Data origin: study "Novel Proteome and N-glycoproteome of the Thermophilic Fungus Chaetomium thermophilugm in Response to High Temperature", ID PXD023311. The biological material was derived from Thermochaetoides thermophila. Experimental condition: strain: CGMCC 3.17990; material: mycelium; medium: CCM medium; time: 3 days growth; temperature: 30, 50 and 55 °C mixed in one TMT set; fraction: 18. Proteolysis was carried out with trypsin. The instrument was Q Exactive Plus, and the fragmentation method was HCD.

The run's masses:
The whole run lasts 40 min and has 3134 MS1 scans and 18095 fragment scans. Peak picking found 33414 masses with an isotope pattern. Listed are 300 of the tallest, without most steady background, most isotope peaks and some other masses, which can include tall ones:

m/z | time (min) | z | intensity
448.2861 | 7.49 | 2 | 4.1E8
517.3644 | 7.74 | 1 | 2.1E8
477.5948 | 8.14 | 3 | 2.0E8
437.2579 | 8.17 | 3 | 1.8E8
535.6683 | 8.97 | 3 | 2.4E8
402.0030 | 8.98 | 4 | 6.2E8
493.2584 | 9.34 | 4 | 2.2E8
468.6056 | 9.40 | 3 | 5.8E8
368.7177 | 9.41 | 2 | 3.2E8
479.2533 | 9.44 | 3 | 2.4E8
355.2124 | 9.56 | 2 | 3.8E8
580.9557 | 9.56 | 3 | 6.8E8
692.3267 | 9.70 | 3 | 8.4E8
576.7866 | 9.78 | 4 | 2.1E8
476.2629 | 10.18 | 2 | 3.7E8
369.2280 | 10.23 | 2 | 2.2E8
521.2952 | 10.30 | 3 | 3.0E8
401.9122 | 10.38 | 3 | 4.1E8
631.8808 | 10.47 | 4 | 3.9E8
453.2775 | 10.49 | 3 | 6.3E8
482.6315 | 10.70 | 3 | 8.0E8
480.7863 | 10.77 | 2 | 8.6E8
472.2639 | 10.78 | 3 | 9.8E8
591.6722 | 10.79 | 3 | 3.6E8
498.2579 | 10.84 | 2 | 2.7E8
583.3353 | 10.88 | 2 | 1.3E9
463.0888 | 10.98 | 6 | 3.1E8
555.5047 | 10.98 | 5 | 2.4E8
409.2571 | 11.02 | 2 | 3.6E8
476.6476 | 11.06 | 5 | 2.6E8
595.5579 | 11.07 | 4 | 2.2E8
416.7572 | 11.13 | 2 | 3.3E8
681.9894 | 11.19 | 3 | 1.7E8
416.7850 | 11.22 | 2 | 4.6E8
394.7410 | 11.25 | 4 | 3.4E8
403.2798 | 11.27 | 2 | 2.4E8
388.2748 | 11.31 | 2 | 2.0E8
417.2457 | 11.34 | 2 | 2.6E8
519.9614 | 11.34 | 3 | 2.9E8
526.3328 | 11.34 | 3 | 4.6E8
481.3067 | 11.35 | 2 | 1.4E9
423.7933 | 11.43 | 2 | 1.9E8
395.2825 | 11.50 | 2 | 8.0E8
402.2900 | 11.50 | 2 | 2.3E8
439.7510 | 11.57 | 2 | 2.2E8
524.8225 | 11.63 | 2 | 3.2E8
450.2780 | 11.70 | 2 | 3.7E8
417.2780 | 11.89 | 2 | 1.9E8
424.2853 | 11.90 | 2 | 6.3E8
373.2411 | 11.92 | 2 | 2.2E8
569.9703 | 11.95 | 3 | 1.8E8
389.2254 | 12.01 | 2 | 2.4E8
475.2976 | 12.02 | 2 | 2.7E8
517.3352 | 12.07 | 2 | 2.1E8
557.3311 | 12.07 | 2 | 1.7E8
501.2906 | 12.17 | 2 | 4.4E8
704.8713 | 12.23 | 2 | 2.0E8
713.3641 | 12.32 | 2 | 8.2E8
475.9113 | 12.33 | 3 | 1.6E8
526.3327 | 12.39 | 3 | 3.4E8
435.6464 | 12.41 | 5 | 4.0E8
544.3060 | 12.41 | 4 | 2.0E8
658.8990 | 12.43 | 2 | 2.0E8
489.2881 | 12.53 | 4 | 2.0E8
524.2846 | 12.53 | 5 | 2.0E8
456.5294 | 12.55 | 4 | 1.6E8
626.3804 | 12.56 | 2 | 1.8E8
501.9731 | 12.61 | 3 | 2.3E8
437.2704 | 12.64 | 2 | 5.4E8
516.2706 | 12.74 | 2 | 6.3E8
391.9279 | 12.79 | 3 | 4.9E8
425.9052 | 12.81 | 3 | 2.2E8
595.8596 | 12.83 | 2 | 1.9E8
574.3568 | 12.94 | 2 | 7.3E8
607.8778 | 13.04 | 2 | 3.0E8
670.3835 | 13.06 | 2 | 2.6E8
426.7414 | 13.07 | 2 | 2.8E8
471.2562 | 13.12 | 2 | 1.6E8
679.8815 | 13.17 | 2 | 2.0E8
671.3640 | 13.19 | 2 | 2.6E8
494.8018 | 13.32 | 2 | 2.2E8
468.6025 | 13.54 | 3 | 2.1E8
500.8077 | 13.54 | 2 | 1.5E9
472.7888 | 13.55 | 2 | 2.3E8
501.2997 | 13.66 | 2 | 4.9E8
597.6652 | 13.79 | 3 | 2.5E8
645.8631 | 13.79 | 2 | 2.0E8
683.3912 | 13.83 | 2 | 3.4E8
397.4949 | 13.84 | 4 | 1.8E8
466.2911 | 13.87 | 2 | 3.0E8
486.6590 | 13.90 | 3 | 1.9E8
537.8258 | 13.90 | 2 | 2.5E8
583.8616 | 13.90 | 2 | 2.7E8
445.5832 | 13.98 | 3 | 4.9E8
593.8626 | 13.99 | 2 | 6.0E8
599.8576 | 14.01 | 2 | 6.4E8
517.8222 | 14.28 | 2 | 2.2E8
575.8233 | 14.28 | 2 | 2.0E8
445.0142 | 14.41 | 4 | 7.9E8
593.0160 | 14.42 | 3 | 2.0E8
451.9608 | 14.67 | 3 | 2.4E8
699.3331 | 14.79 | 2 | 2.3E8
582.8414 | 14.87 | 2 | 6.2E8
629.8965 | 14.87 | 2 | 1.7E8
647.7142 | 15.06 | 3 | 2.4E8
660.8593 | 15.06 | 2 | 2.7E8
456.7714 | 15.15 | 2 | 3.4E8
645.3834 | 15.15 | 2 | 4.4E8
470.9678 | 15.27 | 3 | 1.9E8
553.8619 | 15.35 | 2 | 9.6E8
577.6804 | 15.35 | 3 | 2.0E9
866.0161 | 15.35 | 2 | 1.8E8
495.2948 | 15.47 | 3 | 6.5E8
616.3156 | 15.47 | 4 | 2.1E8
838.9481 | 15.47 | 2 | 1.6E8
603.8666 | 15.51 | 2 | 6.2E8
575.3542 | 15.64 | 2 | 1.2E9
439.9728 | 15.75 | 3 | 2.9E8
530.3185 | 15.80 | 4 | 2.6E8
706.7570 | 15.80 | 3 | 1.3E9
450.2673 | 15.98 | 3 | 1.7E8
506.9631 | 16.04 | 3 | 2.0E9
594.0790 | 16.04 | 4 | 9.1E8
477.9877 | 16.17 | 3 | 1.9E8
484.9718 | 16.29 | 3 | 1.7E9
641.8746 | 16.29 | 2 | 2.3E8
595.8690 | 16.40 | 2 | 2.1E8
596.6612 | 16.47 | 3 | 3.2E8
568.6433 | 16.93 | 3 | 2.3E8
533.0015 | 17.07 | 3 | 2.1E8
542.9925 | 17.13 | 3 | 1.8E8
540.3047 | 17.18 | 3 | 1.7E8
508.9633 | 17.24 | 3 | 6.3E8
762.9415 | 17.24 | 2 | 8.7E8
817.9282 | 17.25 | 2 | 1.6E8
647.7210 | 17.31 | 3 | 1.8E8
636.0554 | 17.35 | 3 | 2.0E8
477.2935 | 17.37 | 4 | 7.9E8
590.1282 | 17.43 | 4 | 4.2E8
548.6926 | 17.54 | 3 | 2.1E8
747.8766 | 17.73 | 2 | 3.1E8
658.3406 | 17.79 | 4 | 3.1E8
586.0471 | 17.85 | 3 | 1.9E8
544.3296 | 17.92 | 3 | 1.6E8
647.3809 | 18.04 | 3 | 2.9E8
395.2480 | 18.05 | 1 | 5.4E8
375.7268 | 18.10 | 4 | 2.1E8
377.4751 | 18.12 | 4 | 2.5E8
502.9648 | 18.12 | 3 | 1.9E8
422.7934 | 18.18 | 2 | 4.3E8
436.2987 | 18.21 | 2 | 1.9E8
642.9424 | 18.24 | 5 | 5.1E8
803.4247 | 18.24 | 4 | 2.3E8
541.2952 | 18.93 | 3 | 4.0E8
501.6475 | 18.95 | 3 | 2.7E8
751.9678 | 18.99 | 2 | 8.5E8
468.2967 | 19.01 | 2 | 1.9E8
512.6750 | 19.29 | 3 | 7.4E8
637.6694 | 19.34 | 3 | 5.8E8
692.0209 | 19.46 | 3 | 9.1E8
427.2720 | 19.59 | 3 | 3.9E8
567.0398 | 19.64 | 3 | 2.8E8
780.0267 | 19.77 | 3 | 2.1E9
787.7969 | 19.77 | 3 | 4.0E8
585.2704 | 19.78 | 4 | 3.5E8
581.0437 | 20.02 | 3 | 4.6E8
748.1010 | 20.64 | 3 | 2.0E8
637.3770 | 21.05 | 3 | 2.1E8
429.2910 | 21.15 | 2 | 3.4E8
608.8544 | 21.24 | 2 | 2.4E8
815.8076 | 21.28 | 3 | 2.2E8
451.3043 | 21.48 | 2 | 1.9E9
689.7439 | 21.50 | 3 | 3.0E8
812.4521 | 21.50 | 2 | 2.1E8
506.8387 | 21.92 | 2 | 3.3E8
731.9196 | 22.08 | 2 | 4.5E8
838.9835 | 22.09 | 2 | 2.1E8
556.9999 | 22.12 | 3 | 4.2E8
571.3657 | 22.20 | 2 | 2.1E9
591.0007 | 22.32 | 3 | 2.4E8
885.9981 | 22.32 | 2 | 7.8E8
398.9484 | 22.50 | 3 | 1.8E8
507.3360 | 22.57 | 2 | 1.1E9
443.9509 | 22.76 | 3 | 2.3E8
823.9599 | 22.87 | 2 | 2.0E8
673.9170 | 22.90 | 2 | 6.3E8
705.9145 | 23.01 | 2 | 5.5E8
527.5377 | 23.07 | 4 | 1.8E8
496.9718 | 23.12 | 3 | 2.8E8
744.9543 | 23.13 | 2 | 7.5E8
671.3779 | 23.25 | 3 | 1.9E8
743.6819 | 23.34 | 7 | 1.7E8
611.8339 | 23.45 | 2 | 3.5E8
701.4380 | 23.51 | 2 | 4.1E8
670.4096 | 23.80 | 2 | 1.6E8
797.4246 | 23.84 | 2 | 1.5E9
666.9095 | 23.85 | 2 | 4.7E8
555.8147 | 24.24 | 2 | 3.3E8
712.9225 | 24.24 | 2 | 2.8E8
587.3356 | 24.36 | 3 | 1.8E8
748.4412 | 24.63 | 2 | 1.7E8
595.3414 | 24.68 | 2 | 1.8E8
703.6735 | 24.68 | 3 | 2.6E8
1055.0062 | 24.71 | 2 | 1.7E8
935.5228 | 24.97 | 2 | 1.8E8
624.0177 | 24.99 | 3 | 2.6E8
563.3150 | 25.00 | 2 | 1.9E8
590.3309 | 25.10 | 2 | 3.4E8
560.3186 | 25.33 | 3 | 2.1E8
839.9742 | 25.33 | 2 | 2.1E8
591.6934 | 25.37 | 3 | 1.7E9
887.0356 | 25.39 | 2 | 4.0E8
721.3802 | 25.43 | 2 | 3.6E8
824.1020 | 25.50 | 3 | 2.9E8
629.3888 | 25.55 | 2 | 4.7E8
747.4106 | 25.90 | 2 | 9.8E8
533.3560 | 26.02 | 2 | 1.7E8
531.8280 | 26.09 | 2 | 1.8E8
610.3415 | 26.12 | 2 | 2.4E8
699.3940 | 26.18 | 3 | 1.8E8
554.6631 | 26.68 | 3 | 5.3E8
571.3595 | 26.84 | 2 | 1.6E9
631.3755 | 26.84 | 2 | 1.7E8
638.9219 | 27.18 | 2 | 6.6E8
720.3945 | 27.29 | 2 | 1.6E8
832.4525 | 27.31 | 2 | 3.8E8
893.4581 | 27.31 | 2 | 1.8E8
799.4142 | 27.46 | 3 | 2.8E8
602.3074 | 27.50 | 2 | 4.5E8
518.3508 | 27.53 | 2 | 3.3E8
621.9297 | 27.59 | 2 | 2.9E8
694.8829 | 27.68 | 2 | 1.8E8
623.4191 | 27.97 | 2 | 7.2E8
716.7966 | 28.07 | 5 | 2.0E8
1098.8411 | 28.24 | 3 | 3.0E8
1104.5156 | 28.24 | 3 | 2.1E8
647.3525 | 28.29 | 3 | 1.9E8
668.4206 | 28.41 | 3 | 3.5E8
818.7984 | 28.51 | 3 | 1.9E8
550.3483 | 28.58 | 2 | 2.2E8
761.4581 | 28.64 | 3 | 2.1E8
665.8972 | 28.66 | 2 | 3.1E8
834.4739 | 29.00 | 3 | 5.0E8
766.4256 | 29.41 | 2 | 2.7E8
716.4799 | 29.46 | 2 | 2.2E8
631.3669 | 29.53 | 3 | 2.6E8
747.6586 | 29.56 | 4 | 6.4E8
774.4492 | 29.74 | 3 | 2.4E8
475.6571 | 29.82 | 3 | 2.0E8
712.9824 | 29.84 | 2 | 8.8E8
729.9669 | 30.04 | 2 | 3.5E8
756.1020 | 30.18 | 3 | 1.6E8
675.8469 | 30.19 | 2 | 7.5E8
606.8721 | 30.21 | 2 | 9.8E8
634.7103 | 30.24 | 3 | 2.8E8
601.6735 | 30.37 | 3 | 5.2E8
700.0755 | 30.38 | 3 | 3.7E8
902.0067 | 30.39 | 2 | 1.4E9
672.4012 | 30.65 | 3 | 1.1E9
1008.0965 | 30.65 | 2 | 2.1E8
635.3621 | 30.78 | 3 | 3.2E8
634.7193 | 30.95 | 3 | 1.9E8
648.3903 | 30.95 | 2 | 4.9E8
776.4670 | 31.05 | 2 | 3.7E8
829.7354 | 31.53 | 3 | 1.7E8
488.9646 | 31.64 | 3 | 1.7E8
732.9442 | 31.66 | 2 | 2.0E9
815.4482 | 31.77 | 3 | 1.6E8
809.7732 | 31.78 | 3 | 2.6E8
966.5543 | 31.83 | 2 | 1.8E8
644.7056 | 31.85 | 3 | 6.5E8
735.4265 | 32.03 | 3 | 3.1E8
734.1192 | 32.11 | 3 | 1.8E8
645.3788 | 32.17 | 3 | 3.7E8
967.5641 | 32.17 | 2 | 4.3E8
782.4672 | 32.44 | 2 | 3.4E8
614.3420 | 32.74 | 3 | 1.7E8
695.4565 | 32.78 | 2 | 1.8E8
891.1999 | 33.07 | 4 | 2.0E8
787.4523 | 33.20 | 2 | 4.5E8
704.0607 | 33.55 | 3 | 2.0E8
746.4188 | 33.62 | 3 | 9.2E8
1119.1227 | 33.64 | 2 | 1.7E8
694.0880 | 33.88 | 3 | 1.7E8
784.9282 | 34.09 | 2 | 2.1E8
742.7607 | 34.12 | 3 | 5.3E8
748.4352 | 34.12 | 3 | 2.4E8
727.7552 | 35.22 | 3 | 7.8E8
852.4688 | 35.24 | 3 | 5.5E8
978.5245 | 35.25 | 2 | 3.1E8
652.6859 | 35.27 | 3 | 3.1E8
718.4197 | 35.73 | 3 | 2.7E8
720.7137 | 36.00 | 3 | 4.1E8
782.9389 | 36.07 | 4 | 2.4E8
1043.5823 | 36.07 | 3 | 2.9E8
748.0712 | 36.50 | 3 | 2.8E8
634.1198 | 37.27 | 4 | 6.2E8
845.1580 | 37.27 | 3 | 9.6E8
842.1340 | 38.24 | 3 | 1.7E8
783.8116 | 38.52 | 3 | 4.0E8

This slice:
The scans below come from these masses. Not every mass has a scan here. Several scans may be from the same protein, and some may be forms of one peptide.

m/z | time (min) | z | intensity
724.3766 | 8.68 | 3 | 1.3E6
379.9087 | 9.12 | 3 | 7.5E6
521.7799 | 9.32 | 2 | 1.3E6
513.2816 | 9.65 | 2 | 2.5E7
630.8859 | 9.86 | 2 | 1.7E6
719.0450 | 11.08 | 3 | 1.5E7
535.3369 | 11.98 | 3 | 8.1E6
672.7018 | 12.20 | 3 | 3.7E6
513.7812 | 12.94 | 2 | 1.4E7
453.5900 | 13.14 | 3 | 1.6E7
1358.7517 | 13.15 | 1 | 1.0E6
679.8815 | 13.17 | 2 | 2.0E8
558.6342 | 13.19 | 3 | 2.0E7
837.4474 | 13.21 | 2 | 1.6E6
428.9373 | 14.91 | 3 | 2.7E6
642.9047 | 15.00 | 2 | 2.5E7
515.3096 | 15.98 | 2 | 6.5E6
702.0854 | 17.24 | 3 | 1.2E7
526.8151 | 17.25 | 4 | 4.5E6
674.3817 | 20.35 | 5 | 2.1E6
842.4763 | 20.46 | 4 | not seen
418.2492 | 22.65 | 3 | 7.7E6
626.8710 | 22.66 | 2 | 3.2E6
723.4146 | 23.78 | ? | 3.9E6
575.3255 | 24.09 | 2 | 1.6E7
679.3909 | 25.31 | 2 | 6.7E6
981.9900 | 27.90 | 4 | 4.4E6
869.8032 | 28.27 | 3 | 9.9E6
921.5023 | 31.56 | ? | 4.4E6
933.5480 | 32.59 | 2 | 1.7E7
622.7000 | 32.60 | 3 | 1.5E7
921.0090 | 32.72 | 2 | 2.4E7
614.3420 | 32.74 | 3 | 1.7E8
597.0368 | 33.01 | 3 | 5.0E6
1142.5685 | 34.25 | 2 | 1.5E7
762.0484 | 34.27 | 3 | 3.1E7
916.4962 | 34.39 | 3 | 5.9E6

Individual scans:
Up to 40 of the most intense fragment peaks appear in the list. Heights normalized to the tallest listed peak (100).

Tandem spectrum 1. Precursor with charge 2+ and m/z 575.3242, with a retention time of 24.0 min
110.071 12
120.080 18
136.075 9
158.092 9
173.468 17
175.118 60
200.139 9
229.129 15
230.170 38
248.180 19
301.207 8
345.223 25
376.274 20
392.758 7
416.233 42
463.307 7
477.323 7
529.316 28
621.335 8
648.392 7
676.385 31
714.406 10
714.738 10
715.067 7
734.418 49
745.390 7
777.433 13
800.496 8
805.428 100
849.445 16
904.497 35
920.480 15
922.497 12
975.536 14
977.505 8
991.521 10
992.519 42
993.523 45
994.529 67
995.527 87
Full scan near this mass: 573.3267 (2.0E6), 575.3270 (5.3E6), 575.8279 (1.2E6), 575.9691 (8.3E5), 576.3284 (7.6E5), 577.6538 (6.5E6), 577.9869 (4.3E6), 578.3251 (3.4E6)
Match: (+229.16)-ADLFEVAR
Match probability: 0.99
Source protein: non-specific serine/threonine protein kinase (CTHT_0073340, G0SHT9, Chaetomium thermophilum)
Peak identities:
y1	175.118
y3	345.223
y5	621.335
y6	734.418
y7	849.445
b1	301.207
b2	416.233
b3	529.316
b4	676.385
b5	805.428
b6	904.497
b7	975.536
y1-NH3	158.092
y2-NH3	229.129
a4	648.392
a5	777.433
immonium F	120.080
whole tag	230.170

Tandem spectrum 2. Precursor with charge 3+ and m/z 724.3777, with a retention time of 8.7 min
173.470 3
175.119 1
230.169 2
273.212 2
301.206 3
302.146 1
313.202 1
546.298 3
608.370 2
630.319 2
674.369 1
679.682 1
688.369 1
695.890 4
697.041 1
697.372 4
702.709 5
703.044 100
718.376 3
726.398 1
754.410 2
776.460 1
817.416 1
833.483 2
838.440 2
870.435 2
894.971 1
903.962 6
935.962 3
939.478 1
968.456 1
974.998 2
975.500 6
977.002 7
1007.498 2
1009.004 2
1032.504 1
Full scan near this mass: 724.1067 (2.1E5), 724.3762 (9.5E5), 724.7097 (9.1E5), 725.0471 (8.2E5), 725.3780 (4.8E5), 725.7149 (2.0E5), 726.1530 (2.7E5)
Match: (+229.16)-APARPAGPQQSGSTM(+15.99)GLSGR
Match probability: 0.90
Source protein: LsmAD domain-containing protein (CTHT_0015730, G0S224, Chaetomium thermophilum)
Peak identities:
y1	175.119
y19++	935.962
b1	301.206
b4++	313.202
b12++	674.369
b16++	870.435
y3-NH3	302.146
y9-CH4SO	817.416
y11-CH4SO	1032.504
y19-CH4SO++	903.962
b4-NH3	608.370
b6-NH3	776.460
b7-NH3	833.483
a1	273.212
precursor-CH4SO+++	703.044
precursor-H2O+++	718.376
whole tag	230.169

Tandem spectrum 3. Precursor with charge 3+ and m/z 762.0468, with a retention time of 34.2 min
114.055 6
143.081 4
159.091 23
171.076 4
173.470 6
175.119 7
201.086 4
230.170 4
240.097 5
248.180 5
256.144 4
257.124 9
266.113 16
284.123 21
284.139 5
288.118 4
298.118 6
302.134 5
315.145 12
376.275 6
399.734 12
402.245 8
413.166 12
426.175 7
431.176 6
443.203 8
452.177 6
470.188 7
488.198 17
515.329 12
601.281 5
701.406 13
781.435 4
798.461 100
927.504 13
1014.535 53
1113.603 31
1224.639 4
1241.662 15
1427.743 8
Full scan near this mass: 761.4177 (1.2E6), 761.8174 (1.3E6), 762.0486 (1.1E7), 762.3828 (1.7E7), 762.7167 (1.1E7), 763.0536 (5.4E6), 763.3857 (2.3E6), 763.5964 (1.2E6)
Match: (+42.01)-ASTEGIQQWQVSEPWLNIR
Match probability: 0.99
Source protein: SMP-30/Gluconolactonase/LRE-like region domain-containing protein (CTHT_0024290, G0S5C2, Chaetomium thermophilum)
Peak identities:
y1	175.119
y3	402.245
y4	515.329
y5	701.406
y6	798.461
y6++	399.734
y7	927.504
y8	1014.535
y9	1113.603
y10	1241.662
y11	1427.743
b1	114.055
b2	201.086
b3	302.134
b4	431.176
b5	488.198
b6	601.281
y6-NH3	781.435
y10-NH3	1224.639
b3-H2O	284.123
b4-H2O	413.166
b5-H2O	470.188
PW-CO internal	256.144
QQ internal	257.124
PW internal	284.139
TEG internal	288.118
QW internal	315.145
QQW internal	443.203
immonium W	159.091

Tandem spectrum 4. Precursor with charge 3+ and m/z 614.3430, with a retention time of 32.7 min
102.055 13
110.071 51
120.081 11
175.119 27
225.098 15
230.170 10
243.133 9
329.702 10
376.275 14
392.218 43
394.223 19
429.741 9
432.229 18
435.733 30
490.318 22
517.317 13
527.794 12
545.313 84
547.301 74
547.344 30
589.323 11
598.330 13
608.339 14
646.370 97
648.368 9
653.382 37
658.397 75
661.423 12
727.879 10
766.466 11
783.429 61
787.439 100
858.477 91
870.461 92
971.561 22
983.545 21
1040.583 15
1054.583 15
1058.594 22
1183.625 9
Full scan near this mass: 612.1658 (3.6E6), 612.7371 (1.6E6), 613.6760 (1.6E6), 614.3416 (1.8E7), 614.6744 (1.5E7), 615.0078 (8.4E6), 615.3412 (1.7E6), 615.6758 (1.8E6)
Match: (+229.16)-DSILEALSHVC(+57.02)VIR
Match probability: 0.99
Source protein: Alcohol dehydrogenase-like protein (CTHT_0049370, G0SB93, Chaetomium thermophilum)
Peak identities:
y1	175.119
y4	547.301
y5	646.370
y6	783.429
y6++	392.218
y7	870.461
y7++	435.733
y8	983.545
y9	1054.583
y9++	527.794
y10	1183.625
b2	432.229
b3	545.313
b4	658.397
b5	787.439
b6	858.477
b7	971.561
b8	1058.594
b9++	598.330
b11++	727.879
b8-H2O	1040.583
b9-H2O++	589.323
a3	517.317
precursor-H2O+++	608.339
SH internal	225.098
LE internal	243.133
immonium E	102.055
immonium H	110.071
whole tag	230.170

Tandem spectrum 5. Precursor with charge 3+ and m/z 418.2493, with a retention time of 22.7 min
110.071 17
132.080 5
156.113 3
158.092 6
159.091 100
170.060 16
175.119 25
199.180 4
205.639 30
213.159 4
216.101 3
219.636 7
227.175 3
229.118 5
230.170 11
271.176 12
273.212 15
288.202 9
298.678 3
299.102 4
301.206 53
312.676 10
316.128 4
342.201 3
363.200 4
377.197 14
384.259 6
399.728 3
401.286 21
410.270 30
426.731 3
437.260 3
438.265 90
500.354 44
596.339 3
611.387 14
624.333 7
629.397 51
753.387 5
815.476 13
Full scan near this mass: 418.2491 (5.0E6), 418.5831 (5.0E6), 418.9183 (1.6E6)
Match: (+229.16)-AHWEVLLR
Match probability: 0.99
Source protein: Nitrilase-like protein (CTHT_0045700, G0S9F5, Chaetomium thermophilum)
Peak identities:
y1	175.119
y2	288.202
y3	401.286
y4	500.354
y5	629.397
y6	815.476
b1	301.206
b2	438.265
b2++	219.636
b3++	312.676
b4	753.387
b4++	377.197
b5++	426.731
y1-NH3	158.092
y2-NH3	271.176
y3-NH3	384.259
y5-H2O	611.387
y6-NH3++	399.728
a1	273.212
a2	410.270
LL-CO internal	199.180
VL internal	213.159
LL internal	227.175
EV internal	229.118
WE internal	316.128
EVL internal	342.201
immonium H	110.071
immonium W	159.091
whole tag	230.170

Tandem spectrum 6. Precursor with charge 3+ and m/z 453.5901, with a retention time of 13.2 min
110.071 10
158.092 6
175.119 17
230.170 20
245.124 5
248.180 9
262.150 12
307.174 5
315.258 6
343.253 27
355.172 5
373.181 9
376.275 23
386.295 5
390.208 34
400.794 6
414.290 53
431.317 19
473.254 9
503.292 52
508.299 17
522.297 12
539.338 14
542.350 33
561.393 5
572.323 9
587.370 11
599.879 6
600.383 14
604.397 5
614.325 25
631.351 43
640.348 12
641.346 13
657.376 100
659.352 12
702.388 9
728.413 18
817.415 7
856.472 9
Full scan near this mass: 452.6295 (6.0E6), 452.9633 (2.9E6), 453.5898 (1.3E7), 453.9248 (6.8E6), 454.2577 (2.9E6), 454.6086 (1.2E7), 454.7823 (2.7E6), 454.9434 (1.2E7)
Match: (+229.16)-LAQDAQIQSR
Match probability: 0.99
Source protein: Putative golgi vesicle protein (CTHT_0032960, G0S5H3, Chaetomium thermophilum)
Peak identities:
y1	175.119
y2	262.150
y3	390.208
y4	503.292
y5	631.351
y6	702.388
y7	817.415
b1	343.253
b2	414.290
b3	542.350
b4	657.376
b5	728.413
b6	856.472
y1-NH3	158.092
y2-NH3	245.124
y3-NH3	373.181
y5-NH3	614.325
y5-H2O++	307.174
b4-NH3	640.348
a1	315.258
a2	386.295
whole tag	230.170

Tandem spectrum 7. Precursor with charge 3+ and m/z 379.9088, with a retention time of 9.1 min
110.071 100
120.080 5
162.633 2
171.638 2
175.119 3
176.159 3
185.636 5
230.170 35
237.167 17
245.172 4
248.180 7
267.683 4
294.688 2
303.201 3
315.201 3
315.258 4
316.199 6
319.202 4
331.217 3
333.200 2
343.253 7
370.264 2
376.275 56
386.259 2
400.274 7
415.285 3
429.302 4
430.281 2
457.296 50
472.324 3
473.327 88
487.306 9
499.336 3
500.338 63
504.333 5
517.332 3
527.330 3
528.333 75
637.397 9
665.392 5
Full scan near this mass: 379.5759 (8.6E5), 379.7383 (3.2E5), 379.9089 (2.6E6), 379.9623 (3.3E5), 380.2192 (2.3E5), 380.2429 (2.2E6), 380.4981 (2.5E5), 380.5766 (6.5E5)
Match: (+229.16)-LGGAHPK(+229.16)
Match probability: 0.98
Source protein: Alcohol dehydrogenase-like protein (CTHT_0049370, G0SB93, Chaetomium thermophilum)
Peak identities:
y1	376.275
y2	473.327
y2++	237.167
b1	343.253
b2	400.274
b3	457.296
b4	528.333
b5	665.392
b5++	333.200
a1	315.258
a3	429.302
a4	500.338
a5	637.397
immonium H	110.071
whole tag	230.170

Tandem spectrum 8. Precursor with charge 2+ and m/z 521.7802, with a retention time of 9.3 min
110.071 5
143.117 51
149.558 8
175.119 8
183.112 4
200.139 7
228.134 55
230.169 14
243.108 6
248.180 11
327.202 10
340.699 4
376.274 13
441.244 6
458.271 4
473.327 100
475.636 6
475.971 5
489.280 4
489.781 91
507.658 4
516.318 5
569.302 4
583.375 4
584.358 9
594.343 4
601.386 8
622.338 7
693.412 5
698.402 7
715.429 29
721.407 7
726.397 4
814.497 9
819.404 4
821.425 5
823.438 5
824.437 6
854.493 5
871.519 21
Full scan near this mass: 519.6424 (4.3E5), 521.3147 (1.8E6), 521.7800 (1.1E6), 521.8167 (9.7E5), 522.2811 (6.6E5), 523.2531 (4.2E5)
Match: (+229.16)-TAGYVM(+15.99)R
Match probability: 0.90
Source protein: Putative pre-mRNA splicing factor (CTHT_0011550, G0S0X2, Chaetomium thermophilum)
Peak identities:
y1	175.119
b4	622.338
b5	721.407
a4	594.343
a5	693.412
precursor-CH4SO++	489.781
whole tag	230.169

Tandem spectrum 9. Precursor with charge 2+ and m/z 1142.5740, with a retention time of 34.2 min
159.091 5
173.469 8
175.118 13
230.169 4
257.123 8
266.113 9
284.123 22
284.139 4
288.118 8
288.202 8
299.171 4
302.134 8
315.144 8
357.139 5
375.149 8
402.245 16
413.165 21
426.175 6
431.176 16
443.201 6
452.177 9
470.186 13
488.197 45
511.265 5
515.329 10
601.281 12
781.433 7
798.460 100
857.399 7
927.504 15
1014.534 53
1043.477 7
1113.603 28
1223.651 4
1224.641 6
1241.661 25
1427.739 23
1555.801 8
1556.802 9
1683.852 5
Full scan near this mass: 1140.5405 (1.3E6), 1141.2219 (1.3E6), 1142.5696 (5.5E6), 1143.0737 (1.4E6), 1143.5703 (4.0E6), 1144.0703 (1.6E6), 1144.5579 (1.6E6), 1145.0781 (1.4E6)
Same neutral mass as scan 3, in a different charge state and at about the same time. Recurring here: that scan's y3, y4, y6, y7, y8, y9, y10 and y11.
Match: (+42.01)-ASTEGIQQWQVSEPWLNIR
Match probability: 0.99
Source protein: SMP-30/Gluconolactonase/LRE-like region domain-containing protein (CTHT_0024290, G0S5C2, Chaetomium thermophilum)
Peak identities:
y1	175.118
y2	288.202
y3	402.245
y4	515.329
y6	798.460
y7	927.504
y8	1014.534
y9	1113.603
y10	1241.661
y11	1427.739
y12	1555.801
y13	1683.852
b3	302.134
b4	431.176
b5	488.197
b6	601.281
b8	857.399
b9	1043.477
y6-NH3	781.433
y10-H2O	1223.651
y10-NH3	1224.641
b3-H2O	284.123
b4-H2O	413.165
b5-H2O	470.186
QQ internal	257.123
PW internal	284.139
TEG internal	288.118
GIQ internal	299.171
QW internal	315.144
STEG internal	375.149
QQW internal	443.201
PWLN internal	511.265
immonium W	159.091
y12 M+1	1556.802

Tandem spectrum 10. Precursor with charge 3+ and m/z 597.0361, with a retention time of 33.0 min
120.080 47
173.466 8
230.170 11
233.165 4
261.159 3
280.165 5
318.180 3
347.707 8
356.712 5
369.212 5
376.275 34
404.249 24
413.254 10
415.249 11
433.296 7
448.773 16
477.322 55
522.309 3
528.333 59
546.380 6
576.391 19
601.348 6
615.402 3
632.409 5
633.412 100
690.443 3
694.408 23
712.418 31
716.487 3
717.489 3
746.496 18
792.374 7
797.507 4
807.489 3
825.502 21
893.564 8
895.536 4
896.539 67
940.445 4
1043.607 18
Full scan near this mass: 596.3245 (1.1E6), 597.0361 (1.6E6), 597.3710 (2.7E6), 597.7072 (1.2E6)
Match: (+229.16)-NAIPSLAFLGVTK(+229.16)
Match probability: 0.99
Source protein: Alpha-amylase-like protein (CTHT_0019970, G0S376, Chaetomium thermophilum)
Peak identities:
y1	376.275
y2	477.322
y3	576.391
y4	633.412
y5	746.496
y6	893.564
b2	415.249
b3	528.333
b5	712.418
b6	825.502
b7	896.539
b8	1043.607
y4-H2O	615.402
b5-H2O	694.408
b6-H2O	807.489
a6	797.507
FL-CO internal	233.165
FL internal	261.159
FLG internal	318.180
AIPS internal	369.212
immonium F	120.080
whole tag	230.170

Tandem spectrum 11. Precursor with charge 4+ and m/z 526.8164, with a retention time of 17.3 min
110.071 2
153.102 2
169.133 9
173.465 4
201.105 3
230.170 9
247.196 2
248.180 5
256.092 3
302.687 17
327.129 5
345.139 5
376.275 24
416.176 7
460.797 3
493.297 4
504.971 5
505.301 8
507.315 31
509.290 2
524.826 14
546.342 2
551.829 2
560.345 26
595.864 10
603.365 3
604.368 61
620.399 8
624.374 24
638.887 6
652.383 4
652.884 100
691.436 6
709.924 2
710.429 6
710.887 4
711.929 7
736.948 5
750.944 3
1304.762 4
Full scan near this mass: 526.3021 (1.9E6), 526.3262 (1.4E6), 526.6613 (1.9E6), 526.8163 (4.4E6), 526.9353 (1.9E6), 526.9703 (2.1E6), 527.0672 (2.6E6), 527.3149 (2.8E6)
Match: (+229.16)-LRPQPVQAAGGPVPMK(+229.16)
Match probability: 0.99
Source protein: Putative pre-mRNA splicing factor (CTHT_0011550, G0S0X2, Chaetomium thermophilum)
Peak identities:
y1	376.275
y2	507.315
y3	604.368
y3++	302.687
b6++	460.797
b7++	524.826
b8++	560.345
b9++	595.864
b10++	624.374
b11	1304.762
b11++	652.884
b13++	750.944
b8-NH3++	551.829
whole tag	230.170

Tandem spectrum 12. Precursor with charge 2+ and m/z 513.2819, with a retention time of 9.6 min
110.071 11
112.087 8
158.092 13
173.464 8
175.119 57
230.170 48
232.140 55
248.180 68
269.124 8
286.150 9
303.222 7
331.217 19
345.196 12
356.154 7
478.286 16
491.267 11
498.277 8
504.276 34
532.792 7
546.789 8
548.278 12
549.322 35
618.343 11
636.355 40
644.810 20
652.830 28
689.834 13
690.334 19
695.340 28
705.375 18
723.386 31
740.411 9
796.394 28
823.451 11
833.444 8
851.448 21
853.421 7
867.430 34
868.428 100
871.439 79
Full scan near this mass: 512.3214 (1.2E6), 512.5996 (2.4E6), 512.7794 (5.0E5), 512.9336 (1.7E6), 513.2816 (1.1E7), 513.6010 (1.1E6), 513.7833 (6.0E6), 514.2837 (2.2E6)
Match: (+229.16)-TFASSQR
Match probability: 0.99
Source protein: LsmAD domain-containing protein (CTHT_0015730, G0S224, Chaetomium thermophilum)
Peak identities:
y1	175.119
y5	548.278
y6	695.340
b1	331.217
b2	478.286
b3	549.322
b4	636.355
b5	723.386
b6	851.448
y1-NH3	158.092
y2-NH3	286.150
b4-H2O	618.343
b5-H2O	705.375
a1	303.222
a6	823.451
precursor-H2O++	504.276
immonium R-NH3	112.087
whole tag	230.170

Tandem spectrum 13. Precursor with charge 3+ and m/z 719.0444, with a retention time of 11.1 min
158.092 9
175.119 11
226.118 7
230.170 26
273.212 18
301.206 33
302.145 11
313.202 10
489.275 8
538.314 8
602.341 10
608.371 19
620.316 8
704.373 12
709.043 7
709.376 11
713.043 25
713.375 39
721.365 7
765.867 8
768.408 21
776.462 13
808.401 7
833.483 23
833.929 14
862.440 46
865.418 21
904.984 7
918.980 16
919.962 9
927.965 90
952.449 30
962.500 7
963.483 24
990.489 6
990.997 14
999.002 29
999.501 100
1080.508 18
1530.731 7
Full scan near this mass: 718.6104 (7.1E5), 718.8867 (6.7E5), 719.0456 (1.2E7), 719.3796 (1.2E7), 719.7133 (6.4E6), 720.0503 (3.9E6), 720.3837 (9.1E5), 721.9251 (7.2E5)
Compared with scan 2, the neutral mass is about 16.00 Da lighter. Recurring here: scan 2's b1, b4++ and y1. Moved by the same mass, divided by the ion's charge: scan 2's b16++ to 862.440, y19++ to 927.965.
Match: (+229.16)-APARPAGPQQSGSTMGLSGR
Match probability: 0.99
Source protein: LsmAD domain-containing protein (CTHT_0015730, G0S224, Chaetomium thermophilum)
Peak identities:
y1	175.119
y5	489.275
y6	620.316
y7	721.365
y8	808.401
y9	865.418
y10	952.449
y11	1080.508
y16	1530.731
y16++	765.867
y19++	927.965
b1	301.206
b4++	313.202
b9++	538.314
b10++	602.341
b14++	768.408
b15++	833.929
b16++	862.440
b17++	918.980
b18++	962.500
y1-NH3	158.092
y3-NH3	302.145
b4-NH3	608.371
b6-NH3	776.462
b7-NH3	833.483
b13-NH3++	709.376
a1	273.212
precursor-H2O+++	713.043
precursor-NH3+++	713.375
PQ internal	226.118
whole tag	230.170

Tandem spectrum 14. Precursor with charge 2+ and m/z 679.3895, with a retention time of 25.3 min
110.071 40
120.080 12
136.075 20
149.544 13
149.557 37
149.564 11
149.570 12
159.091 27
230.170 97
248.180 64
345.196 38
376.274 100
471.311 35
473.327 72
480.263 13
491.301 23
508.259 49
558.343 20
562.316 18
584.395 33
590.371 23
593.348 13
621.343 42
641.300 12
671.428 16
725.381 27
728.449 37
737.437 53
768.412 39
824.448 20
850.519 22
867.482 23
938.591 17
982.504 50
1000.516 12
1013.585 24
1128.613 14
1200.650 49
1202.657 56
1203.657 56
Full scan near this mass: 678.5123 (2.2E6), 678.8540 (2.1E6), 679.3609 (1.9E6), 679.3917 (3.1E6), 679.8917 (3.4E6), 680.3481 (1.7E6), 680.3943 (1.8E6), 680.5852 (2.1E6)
Match: (+229.16)-DYIFVDK(+229.16)
Match probability: 0.99
Source protein: non-specific serine/threonine protein kinase (CTHT_0070950, G0SFI5, Chaetomium thermophilum)
Peak identities:
y1	376.274
y2	491.301
y3	590.371
y4	737.437
y5	850.519
y6	1013.585
b1	345.196
b2	508.259
b3	621.343
b4	768.412
b5	867.482
b6	982.504
a2	480.263
a3	593.348
immonium F	120.080
immonium Y	136.075
whole tag	230.170

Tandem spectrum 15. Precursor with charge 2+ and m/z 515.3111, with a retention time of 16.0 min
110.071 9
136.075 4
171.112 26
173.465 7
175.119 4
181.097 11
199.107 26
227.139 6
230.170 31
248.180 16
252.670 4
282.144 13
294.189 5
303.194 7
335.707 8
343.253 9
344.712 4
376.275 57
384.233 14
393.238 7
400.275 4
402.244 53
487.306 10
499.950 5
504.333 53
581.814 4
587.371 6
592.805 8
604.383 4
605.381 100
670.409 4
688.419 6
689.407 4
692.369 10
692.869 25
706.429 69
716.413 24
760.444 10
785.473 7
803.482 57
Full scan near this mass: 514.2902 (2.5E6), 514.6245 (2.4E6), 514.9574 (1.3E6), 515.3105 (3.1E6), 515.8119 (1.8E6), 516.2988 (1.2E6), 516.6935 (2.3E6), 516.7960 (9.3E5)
Match: (+42.01)-ALPTTQK(+229.16)
Match probability: 0.99
Source protein: Alcohol dehydrogenase-like protein (CTHT_0049370, G0SB93, Chaetomium thermophilum)
Peak identities:
y1	376.275
y2	504.333
y3	605.381
y4	706.429
y5	803.482
y5++	402.244
b2	227.139
y2-NH3	487.306
y3-H2O	587.371
y4-H2O	688.419
y4-NH3	689.407
y4-H2O++	344.712
y5-H2O	785.473
y5-H2O++	393.238
PT-CO internal	171.112
PT-H2O internal	181.097
PT internal	199.107
whole tag	230.170

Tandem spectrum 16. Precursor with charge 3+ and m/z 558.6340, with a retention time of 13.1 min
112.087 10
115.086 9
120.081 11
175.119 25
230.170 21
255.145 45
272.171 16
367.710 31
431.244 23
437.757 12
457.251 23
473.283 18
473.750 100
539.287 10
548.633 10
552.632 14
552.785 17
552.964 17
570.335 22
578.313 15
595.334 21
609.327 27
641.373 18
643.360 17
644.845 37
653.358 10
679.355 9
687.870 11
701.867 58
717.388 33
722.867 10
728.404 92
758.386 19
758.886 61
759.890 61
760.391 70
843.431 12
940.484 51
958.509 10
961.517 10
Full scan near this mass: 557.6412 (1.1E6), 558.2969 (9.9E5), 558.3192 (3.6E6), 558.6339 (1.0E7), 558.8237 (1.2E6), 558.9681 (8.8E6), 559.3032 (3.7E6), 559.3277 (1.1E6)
Match: (+229.16)-NSFRPDSAIANPR
Match probability: 0.99
Source protein: LsmAD domain-containing protein (CTHT_0015730, G0S224, Chaetomium thermophilum)
Peak identities:
y1	175.119
y2	272.171
y4	457.251
y5	570.335
y6	641.373
y7	728.404
y8	843.431
y9	940.484
b2	431.244
b3	578.313
b4++	367.710
b6++	473.750
b8++	552.785
b9++	609.327
b10++	644.845
b11++	701.867
y2-NH3	255.145
b4-NH3	717.388
precursor-H2O+++	552.632
precursor-NH3+++	552.964
immonium R-NH3	112.087
immonium F	120.081
whole tag	230.170

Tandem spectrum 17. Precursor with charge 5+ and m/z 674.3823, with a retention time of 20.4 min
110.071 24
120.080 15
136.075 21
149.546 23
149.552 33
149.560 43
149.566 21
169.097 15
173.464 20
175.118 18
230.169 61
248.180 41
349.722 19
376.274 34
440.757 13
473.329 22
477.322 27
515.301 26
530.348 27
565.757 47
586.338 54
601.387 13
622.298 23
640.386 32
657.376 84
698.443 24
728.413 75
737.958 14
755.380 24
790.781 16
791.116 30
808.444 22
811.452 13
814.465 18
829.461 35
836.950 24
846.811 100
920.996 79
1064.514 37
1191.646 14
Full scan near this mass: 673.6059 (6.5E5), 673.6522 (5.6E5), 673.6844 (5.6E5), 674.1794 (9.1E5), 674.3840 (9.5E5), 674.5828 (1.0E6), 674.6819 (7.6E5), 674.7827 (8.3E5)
Match: (+229.16)-VGEAAATPATAK(+229.16)PAGPPK(+229.16)PPDFQFSAR as its M+1 isotope
Match probability: 0.99
Source protein: Putative pre-mRNA splicing factor (CTHT_0011550, G0S0X2, Chaetomium thermophilum)
Peak identities:
y1	175.118
y6	755.380
y9	1064.514
y12++	808.444
y13++	836.950
y15++	920.996
y18+++	790.781
y19+++	814.465
y20+++	846.811
b3	515.301
b4	586.338
b5	657.376
b6	728.413
b7	829.461
b7-H2O	811.452
PA internal	169.097
TAK(+229.16) internal	530.348
ATAK(+229.16) internal	601.387
PATAK(+229.16) internal	698.443
immonium F	120.080
whole tag	230.169
y18+++ M+1	791.116

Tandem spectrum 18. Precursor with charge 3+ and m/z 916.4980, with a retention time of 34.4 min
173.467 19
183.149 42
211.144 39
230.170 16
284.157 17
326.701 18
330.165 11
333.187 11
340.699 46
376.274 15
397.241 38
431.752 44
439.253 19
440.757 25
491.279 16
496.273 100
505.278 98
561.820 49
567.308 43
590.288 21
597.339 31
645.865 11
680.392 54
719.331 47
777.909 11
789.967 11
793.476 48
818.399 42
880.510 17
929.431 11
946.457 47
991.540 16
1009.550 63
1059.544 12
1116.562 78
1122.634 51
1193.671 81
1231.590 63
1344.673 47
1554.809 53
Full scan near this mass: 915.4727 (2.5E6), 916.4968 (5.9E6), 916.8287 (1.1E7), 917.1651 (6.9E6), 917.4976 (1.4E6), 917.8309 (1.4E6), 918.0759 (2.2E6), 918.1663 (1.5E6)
Match: (+229.16)-AHEILSELAPIIDGLQVEQEASR
Match probability: 0.99
Source protein: Putative golgi vesicle protein (CTHT_0032960, G0S5H3, Chaetomium thermophilum)
Peak identities:
y3	333.187
y5	590.288
y6	719.331
y7	818.399
y8	946.457
y9	1059.544
y10	1116.562
y11	1231.590
y12	1344.673
y14	1554.809
y14++	777.909
b3	567.308
b3++	284.157
b4	680.392
b4++	340.699
b5	793.476
b5++	397.241
b6	880.510
b6++	440.757
b7	1009.550
b7++	505.278
b8	1122.634
b8++	561.820
b9	1193.671
b9++	597.339
b10++	645.865
y8-NH3	929.431
b6-H2O++	431.752
b7-H2O	991.540
b7-H2O++	496.273
PI-CO internal	183.149
PI internal	211.144
LSE internal	330.165
PIID internal	439.253
whole tag	230.170

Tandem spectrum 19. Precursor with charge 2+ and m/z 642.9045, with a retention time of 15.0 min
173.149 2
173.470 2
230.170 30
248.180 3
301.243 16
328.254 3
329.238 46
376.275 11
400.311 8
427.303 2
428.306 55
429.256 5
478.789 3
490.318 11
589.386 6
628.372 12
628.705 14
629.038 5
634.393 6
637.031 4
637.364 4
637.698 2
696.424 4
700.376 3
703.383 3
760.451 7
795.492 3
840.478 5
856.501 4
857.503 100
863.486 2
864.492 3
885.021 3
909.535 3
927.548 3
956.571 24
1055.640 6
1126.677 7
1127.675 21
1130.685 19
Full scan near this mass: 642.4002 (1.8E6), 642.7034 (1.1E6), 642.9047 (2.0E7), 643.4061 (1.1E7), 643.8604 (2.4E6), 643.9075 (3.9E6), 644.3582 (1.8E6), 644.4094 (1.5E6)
Match: (+229.16)-VVPGNVNK(+229.16)
Match probability: 0.99
Source protein: LsmAD domain-containing protein (CTHT_0015730, G0S224, Chaetomium thermophilum)
Peak identities:
y1	376.275
y2	490.318
y3	589.386
y5	760.451
y6	857.503
y6++	429.256
y7	956.571
y7++	478.789
b1	329.238
b2	428.306
b5	696.424
b6	795.492
b7	909.535
y6-NH3	840.478
a1	301.243
a2	400.311
precursor-NH3++	634.393
whole tag	230.170

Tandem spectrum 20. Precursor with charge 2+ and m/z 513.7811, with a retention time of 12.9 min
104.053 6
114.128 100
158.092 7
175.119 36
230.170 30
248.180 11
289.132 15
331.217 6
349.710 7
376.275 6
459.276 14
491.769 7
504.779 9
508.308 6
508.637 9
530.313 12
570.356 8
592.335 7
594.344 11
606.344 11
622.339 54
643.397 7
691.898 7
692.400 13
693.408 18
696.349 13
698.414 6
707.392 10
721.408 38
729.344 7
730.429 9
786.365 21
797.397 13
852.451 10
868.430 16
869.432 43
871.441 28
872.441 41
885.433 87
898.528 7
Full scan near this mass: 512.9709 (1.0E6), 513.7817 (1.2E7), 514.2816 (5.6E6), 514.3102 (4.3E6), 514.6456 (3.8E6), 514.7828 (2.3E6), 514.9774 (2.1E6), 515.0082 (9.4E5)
Relative to scan 8, this peptide measures about 16.00 Da lighter. Shared peaks include that scan's b4, b5 and y1.
Match: (+229.16)-TAGYVMR
Match probability: 0.99
Source protein: Putative pre-mRNA splicing factor (CTHT_0011550, G0S0X2, Chaetomium thermophilum)
Peak identities:
y1	175.119
y6	696.349
b1	331.217
b3	459.276
b4	622.339
b5	721.408
b6	852.451
y1-NH3	158.092
y2-NH3	289.132
a4	594.344
a5	693.408
precursor-H2O++	504.779
immonium M	104.053
whole tag	230.170

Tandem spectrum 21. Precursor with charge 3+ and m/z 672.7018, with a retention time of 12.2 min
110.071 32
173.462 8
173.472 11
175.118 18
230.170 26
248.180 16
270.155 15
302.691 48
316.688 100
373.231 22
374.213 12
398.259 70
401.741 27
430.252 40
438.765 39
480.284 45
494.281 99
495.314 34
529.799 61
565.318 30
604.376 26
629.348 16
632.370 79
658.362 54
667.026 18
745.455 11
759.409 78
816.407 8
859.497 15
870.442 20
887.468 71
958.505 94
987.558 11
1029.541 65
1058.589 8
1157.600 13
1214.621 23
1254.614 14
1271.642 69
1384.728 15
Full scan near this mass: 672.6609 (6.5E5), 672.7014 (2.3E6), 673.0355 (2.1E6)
Match: (+229.16)-PAPHLGGQAAQTGNLAQR
Match probability: 0.99
Source protein: LsmAD domain-containing protein (CTHT_0015730, G0S224, Chaetomium thermophilum)
Peak identities:
y1	175.118
y3	374.213
y6	658.362
y7	759.409
y8	887.468
y9	958.505
y10	1029.541
y11	1157.600
y12	1214.621
y13	1271.642
y14	1384.728
b2	398.259
b3	495.314
b4	632.370
b4++	316.688
b5	745.455
b5++	373.231
b6++	401.741
b7	859.497
b7++	430.252
b8	987.558
b8++	494.281
b9	1058.589
b9++	529.799
b10++	565.318
b11++	629.348
y8-NH3	870.442
y13-NH3	1254.614
a4	604.376
precursor-NH3+++	667.026
immonium H	110.071
whole tag	230.170

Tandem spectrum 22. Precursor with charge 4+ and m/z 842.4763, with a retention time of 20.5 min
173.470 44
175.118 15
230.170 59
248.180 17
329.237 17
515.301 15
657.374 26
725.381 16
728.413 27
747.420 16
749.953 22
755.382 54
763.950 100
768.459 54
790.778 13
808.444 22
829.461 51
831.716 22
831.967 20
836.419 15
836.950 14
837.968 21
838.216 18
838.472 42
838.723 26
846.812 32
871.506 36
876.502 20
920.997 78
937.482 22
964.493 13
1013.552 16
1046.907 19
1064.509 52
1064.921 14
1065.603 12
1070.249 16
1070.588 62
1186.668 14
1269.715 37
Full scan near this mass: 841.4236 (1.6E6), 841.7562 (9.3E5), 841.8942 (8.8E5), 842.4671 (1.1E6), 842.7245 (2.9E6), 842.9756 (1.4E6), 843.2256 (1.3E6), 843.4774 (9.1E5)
Match: (+229.16)-VGEAAATPATAK(+229.16)PAGPPK(+229.16)PPDFQFSAR
Match probability: 0.90
Source protein: Putative pre-mRNA splicing factor (CTHT_0011550, G0S0X2, Chaetomium thermophilum)
Peak identities:
y1	175.118
y6	755.382
y9	1064.509
y12++	808.444
y13++	836.950
y15++	920.997
y18+++	790.778
y20++	1269.715
y20+++	846.812
y26+++	1013.552
b1	329.237
b3	515.301
b5	657.374
b6	728.413
b7	829.461
b12++	763.950
b15++	876.502
b18+++	768.459
b21+++	871.506
b26+++	1064.921
precursor-H2O++++	837.968
precursor-NH3++++	838.216
whole tag	230.170
precursor-NH3++++ M+1	838.472
precursor-NH3++++ M+2	838.723

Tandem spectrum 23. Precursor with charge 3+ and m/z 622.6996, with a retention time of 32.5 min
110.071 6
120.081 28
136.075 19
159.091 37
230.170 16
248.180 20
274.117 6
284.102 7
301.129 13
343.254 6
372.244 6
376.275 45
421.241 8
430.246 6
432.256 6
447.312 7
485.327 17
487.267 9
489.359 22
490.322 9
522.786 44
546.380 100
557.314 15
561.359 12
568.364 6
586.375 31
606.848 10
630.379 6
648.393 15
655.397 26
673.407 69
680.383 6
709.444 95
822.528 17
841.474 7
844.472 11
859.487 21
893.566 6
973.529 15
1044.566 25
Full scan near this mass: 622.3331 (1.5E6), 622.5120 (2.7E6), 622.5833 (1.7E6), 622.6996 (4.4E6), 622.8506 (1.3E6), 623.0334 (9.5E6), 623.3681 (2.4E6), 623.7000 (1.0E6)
Match: (+229.16)-AALTSWNALYGLK(+229.16)
Match probability: 0.99
Source protein: Alcohol dehydrogenase-like protein (CTHT_0049370, G0SB93, Chaetomium thermophilum)
Peak identities:
y1	376.275
y2	489.359
y3	546.380
y4	709.444
y5	822.528
y6	893.566
b2	372.244
b3	485.327
b4	586.375
b5	673.407
b6	859.487
b7	973.529
b8	1044.566
b4-H2O	568.364
b5-H2O	655.397
b6-H2O	841.474
SW internal	274.117
WN internal	301.129
immonium Y	136.075
immonium W	159.091
whole tag	230.170

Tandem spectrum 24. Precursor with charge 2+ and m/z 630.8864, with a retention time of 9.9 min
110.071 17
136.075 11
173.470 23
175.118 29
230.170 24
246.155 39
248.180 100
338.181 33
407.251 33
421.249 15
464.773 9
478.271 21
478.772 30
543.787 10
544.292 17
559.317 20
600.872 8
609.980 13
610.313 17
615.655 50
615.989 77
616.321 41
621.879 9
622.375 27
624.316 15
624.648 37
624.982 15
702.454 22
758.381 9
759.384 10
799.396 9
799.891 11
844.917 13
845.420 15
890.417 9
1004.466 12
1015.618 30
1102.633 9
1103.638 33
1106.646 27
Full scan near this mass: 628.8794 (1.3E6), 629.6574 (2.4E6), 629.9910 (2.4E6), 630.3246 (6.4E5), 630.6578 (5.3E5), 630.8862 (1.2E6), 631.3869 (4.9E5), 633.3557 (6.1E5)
Match: no confident match

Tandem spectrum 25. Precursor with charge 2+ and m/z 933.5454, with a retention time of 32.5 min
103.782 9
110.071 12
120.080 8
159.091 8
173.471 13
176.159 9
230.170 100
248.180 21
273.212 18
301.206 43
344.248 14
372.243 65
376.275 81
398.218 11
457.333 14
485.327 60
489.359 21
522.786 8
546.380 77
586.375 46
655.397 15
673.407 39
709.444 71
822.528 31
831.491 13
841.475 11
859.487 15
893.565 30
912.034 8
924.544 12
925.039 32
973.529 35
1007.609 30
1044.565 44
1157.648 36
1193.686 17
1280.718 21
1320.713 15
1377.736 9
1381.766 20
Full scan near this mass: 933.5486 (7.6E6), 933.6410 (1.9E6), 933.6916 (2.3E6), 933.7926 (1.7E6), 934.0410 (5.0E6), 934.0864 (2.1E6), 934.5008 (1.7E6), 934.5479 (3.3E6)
The same neutral mass as scan 23, in a different charge state and at about the same time. Recurring here: that scan's b7, b8, y1, y2, y3, y4, y5 and y6.
Match: (+229.16)-AALTSWNALYGLK(+229.16)
Match probability: 0.99
Source protein: Alcohol dehydrogenase-like protein (CTHT_0049370, G0SB93, Chaetomium thermophilum)
Peak identities:
y1	376.275
y2	489.359
y3	546.380
y4	709.444
y5	822.528
y6	893.565
y7	1007.609
y8	1193.686
y9	1280.718
y10	1381.766
b1	301.206
b2	372.243
b3	485.327
b4	586.375
b5	673.407
b6	859.487
b7	973.529
b8	1044.565
b9	1157.648
b10	1320.713
b11	1377.736
b5-H2O	655.397
b6-H2O	841.475
a1	273.212
a2	344.248
a3	457.333
a6	831.491
precursor-H2O++	924.544
precursor-NH3++	925.039
immonium W	159.091
whole tag	230.170

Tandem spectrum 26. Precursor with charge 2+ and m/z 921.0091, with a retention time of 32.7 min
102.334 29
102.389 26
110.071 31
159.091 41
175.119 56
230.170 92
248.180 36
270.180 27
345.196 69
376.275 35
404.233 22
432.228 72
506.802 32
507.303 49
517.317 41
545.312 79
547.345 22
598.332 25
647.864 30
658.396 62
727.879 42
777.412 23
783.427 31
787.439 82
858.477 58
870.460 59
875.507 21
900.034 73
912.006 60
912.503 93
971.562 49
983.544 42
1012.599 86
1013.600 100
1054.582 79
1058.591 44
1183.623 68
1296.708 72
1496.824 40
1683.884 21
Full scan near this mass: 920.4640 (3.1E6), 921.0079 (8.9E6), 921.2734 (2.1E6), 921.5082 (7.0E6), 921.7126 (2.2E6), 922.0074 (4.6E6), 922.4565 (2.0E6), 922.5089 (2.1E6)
Same neutral mass as scan 4, at another charge and at about the same time. Recurring here: that scan's b9++, b11++, y1, y6, y7, y8, y9 and y10.
Match: (+229.16)-DSILEALSHVC(+57.02)VIR
Match probability: 0.99
Source protein: Alcohol dehydrogenase-like protein (CTHT_0049370, G0SB93, Chaetomium thermophilum)
Peak identities:
y1	175.119
y6	783.427
y7	870.460
y8	983.544
y9	1054.582
y10	1183.623
y11	1296.708
y13	1496.824
b1	345.196
b2	432.228
b3	545.312
b4	658.396
b5	787.439
b6	858.477
b7	971.562
b8	1058.591
b9++	598.332
b10++	647.864
b11++	727.879
b12++	777.412
a2	404.233
a3	517.317
precursor-H2O++	912.006
precursor-NH3++	912.503
immonium H	110.071
whole tag	230.170

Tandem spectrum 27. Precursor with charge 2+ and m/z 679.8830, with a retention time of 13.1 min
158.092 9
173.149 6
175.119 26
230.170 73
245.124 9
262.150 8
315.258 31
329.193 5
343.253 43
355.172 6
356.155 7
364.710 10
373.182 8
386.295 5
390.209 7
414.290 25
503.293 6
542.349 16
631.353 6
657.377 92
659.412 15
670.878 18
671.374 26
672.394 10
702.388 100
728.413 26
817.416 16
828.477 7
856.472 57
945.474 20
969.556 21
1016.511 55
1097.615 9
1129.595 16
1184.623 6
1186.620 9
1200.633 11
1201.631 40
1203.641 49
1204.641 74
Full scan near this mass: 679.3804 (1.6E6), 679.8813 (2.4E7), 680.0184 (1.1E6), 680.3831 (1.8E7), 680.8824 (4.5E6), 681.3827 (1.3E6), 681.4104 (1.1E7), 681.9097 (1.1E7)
The same neutral mass as scan 6, in a different charge state and at about the same time. Shared peaks include scan 6's b6, y1, y2, y3, y4, y5, y6 and y7.
Match: (+229.16)-LAQDAQIQSR
Match probability: 0.99
Source protein: Putative golgi vesicle protein (CTHT_0032960, G0S5H3, Chaetomium thermophilum)
Peak identities:
y1	175.119
y2	262.150
y3	390.209
y4	503.293
y5	631.353
y6	702.388
y7	817.416
y8	945.474
y9	1016.511
b1	343.253
b2	414.290
b3	542.349
b4	657.377
b5	728.413
b6	856.472
b7	969.556
b8	1097.615
y1-NH3	158.092
y2-NH3	245.124
y3-NH3	373.182
a1	315.258
a2	386.295
a6	828.477
precursor-H2O++	670.878
precursor-NH3++	671.374
whole tag	230.170

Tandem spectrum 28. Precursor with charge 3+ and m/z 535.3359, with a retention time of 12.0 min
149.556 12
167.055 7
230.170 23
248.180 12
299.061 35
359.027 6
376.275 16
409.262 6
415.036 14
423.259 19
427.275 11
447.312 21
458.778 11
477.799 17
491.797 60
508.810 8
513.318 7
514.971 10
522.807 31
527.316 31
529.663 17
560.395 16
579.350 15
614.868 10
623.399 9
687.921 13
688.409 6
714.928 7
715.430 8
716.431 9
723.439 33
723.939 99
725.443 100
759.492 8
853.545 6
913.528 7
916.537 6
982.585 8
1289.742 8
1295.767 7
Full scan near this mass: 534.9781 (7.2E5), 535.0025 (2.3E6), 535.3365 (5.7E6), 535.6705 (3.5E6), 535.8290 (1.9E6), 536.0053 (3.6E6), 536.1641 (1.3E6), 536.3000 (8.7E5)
Match: (+229.16)-EK(+229.16)EAQLAK(+229.16)
Match probability: 0.99
Source protein: LsmAD domain-containing protein (CTHT_0015730, G0S224, Chaetomium thermophilum)
Peak identities:
y1	376.275
y2	447.312
y3	560.395
y5	759.492
y7++	623.399
b3++	423.259
b4++	458.778
b5++	522.807
b6++	579.350
b7++	614.868
precursor-NH3+++	529.663
whole tag	230.170

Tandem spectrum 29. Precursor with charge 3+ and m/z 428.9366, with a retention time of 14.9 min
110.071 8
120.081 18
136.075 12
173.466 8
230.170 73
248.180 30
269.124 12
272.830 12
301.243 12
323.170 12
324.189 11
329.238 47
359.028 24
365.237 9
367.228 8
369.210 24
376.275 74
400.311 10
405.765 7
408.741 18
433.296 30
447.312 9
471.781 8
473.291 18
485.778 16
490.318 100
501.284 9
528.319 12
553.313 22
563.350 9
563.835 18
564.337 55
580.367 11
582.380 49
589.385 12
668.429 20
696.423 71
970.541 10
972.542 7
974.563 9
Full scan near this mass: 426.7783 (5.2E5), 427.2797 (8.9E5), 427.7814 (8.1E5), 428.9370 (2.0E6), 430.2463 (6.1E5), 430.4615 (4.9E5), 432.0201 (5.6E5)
Same neutral mass as scan 19, in a different charge state and at about the same time. Recurring here: that scan's b1, b5, y1, y2 and y3.
Match: (+229.16)-VVPGNVNK(+229.16)
Match probability: 0.99
Source protein: LsmAD domain-containing protein (CTHT_0015730, G0S224, Chaetomium thermophilum)
Peak identities:
y1	376.275
y2	490.318
y3	589.385
b1	329.238
b4	582.380
b5	696.423
y2-NH3	473.291
a1	301.243
a2	400.311
a5	668.429
PGN internal	269.124
whole tag	230.170

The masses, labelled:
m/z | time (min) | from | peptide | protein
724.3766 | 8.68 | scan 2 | (+229.16)-APARPAGPQQSGSTM(+15.99)GLSGR | LsmAD domain-containing protein (G0S224)
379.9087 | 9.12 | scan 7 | (+229.16)-LGGAHPK(+229.16) | Alcohol dehydrogenase-like protein (G0SB93)
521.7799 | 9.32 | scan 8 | (+229.16)-TAGYVM(+15.99)R | Putative pre-mRNA splicing factor (G0S0X2)
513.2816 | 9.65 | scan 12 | (+229.16)-TFASSQR | LsmAD domain-containing protein (G0S224)
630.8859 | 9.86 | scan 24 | no label | -
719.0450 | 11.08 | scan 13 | (+229.16)-APARPAGPQQSGSTMGLSGR | LsmAD domain-containing protein (G0S224)
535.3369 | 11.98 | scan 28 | (+229.16)-EK(+229.16)EAQLAK(+229.16) | LsmAD domain-containing protein (G0S224)
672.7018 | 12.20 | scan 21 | (+229.16)-PAPHLGGQAAQTGNLAQR | LsmAD domain-containing protein (G0S224)
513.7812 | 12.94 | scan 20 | (+229.16)-TAGYVMR | Putative pre-mRNA splicing factor (G0S0X2)
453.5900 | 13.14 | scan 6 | (+229.16)-LAQDAQIQSR | Putative golgi vesicle protein (G0S5H3)
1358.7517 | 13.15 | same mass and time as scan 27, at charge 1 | (+229.16)-LAQDAQIQSR | Putative golgi vesicle protein (G0S5H3)
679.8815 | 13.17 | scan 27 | (+229.16)-LAQDAQIQSR | Putative golgi vesicle protein (G0S5H3)
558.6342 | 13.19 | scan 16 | (+229.16)-NSFRPDSAIANPR | LsmAD domain-containing protein (G0S224)
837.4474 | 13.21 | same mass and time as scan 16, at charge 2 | (+229.16)-NSFRPDSAIANPR | LsmAD domain-containing protein (G0S224)
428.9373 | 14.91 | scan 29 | (+229.16)-VVPGNVNK(+229.16) | LsmAD domain-containing protein (G0S224)
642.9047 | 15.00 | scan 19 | (+229.16)-VVPGNVNK(+229.16) | LsmAD domain-containing protein (G0S224)
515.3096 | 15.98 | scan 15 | (+42.01)-ALPTTQK(+229.16) | Alcohol dehydrogenase-like protein (G0SB93)
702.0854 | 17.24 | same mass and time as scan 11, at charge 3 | (+229.16)-LRPQPVQAAGGPVPMK(+229.16) | Putative pre-mRNA splicing factor (G0S0X2)
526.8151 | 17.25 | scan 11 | (+229.16)-LRPQPVQAAGGPVPMK(+229.16) | Putative pre-mRNA splicing factor (G0S0X2)
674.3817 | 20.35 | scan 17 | (+229.16)-VGEAAATPATAK(+229.16)PAGPPK(+229.16)PPDFQFSAR as its M+1 isotope | Putative pre-mRNA splicing factor (G0S0X2)
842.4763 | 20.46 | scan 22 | (+229.16)-VGEAAATPATAK(+229.16)PAGPPK(+229.16)PPDFQFSAR | Putative pre-mRNA splicing factor (G0S0X2)
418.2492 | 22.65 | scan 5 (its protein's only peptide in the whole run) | (+229.16)-AHWEVLLR | Nitrilase-like protein (G0S9F5) (rests on one peptide)
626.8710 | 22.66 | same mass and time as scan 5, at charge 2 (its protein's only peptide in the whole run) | (+229.16)-AHWEVLLR | Nitrilase-like protein (G0S9F5) (rests on one peptide)
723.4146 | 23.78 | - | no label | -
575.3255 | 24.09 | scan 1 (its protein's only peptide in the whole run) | (+229.16)-ADLFEVAR | non-specific serine/threonine protein kinase (G0SHT9) (rests on one peptide)
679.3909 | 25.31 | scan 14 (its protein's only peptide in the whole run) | (+229.16)-DYIFVDK(+229.16) | non-specific serine/threonine protein kinase (G0SFI5) (rests on one peptide)
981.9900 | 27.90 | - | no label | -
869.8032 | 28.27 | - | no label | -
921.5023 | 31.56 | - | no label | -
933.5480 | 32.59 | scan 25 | (+229.16)-AALTSWNALYGLK(+229.16) | Alcohol dehydrogenase-like protein (G0SB93)
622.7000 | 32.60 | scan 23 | (+229.16)-AALTSWNALYGLK(+229.16) | Alcohol dehydrogenase-like protein (G0SB93)
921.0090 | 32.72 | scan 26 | (+229.16)-DSILEALSHVC(+57.02)VIR | Alcohol dehydrogenase-like protein (G0SB93)
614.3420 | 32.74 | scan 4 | (+229.16)-DSILEALSHVC(+57.02)VIR | Alcohol dehydrogenase-like protein (G0SB93)
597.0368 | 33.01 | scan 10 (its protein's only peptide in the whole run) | (+229.16)-NAIPSLAFLGVTK(+229.16) | Alpha-amylase-like protein (G0S376) (rests on one peptide)
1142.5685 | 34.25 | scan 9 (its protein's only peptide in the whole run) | (+42.01)-ASTEGIQQWQVSEPWLNIR | SMP-30/Gluconolactonase/LRE-like region domain-containing protein (G0S5C2) (rests on one peptide)
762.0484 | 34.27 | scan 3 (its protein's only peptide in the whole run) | (+42.01)-ASTEGIQQWQVSEPWLNIR | SMP-30/Gluconolactonase/LRE-like region domain-containing protein (G0S5C2) (rests on one peptide)
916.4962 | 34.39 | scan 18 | (+229.16)-AHEILSELAPIIDGLQVEQEASR | Putative golgi vesicle protein (G0S5H3)

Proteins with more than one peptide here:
- Scans 2, 12, 13, 16, 19, 21, 28 and 29: 6 peptides of LsmAD domain-containing protein (CTHT_0015730, G0S224, Chaetomium thermophilum). These scans cover residues 154-161, 172-184, 501-507, 581-588, 620-639 and 661-678 of its 1092 residues.
- Scans 4, 7, 15, 23, 25 and 26: 4 peptides of Alcohol dehydrogenase-like protein (CTHT_0049370, G0SB93, Chaetomium thermophilum). These scans cover residues 2-8, 151-163 and 269-289 of its 346 residues.
- Scans 6, 18 and 27: 2 peptides of Putative golgi vesicle protein (CTHT_0032960, G0S5H3, Chaetomium thermophilum). These scans cover residues 171-180 and 292-314 of its 321 residues.
- Scans 8, 11, 17, 20 and 22: 3 peptides of Putative pre-mRNA splicing factor (CTHT_0011550, G0S0X2, Chaetomium thermophilum). These scans cover residues 42-48, 101-127 and 380-395 of its 534 residues.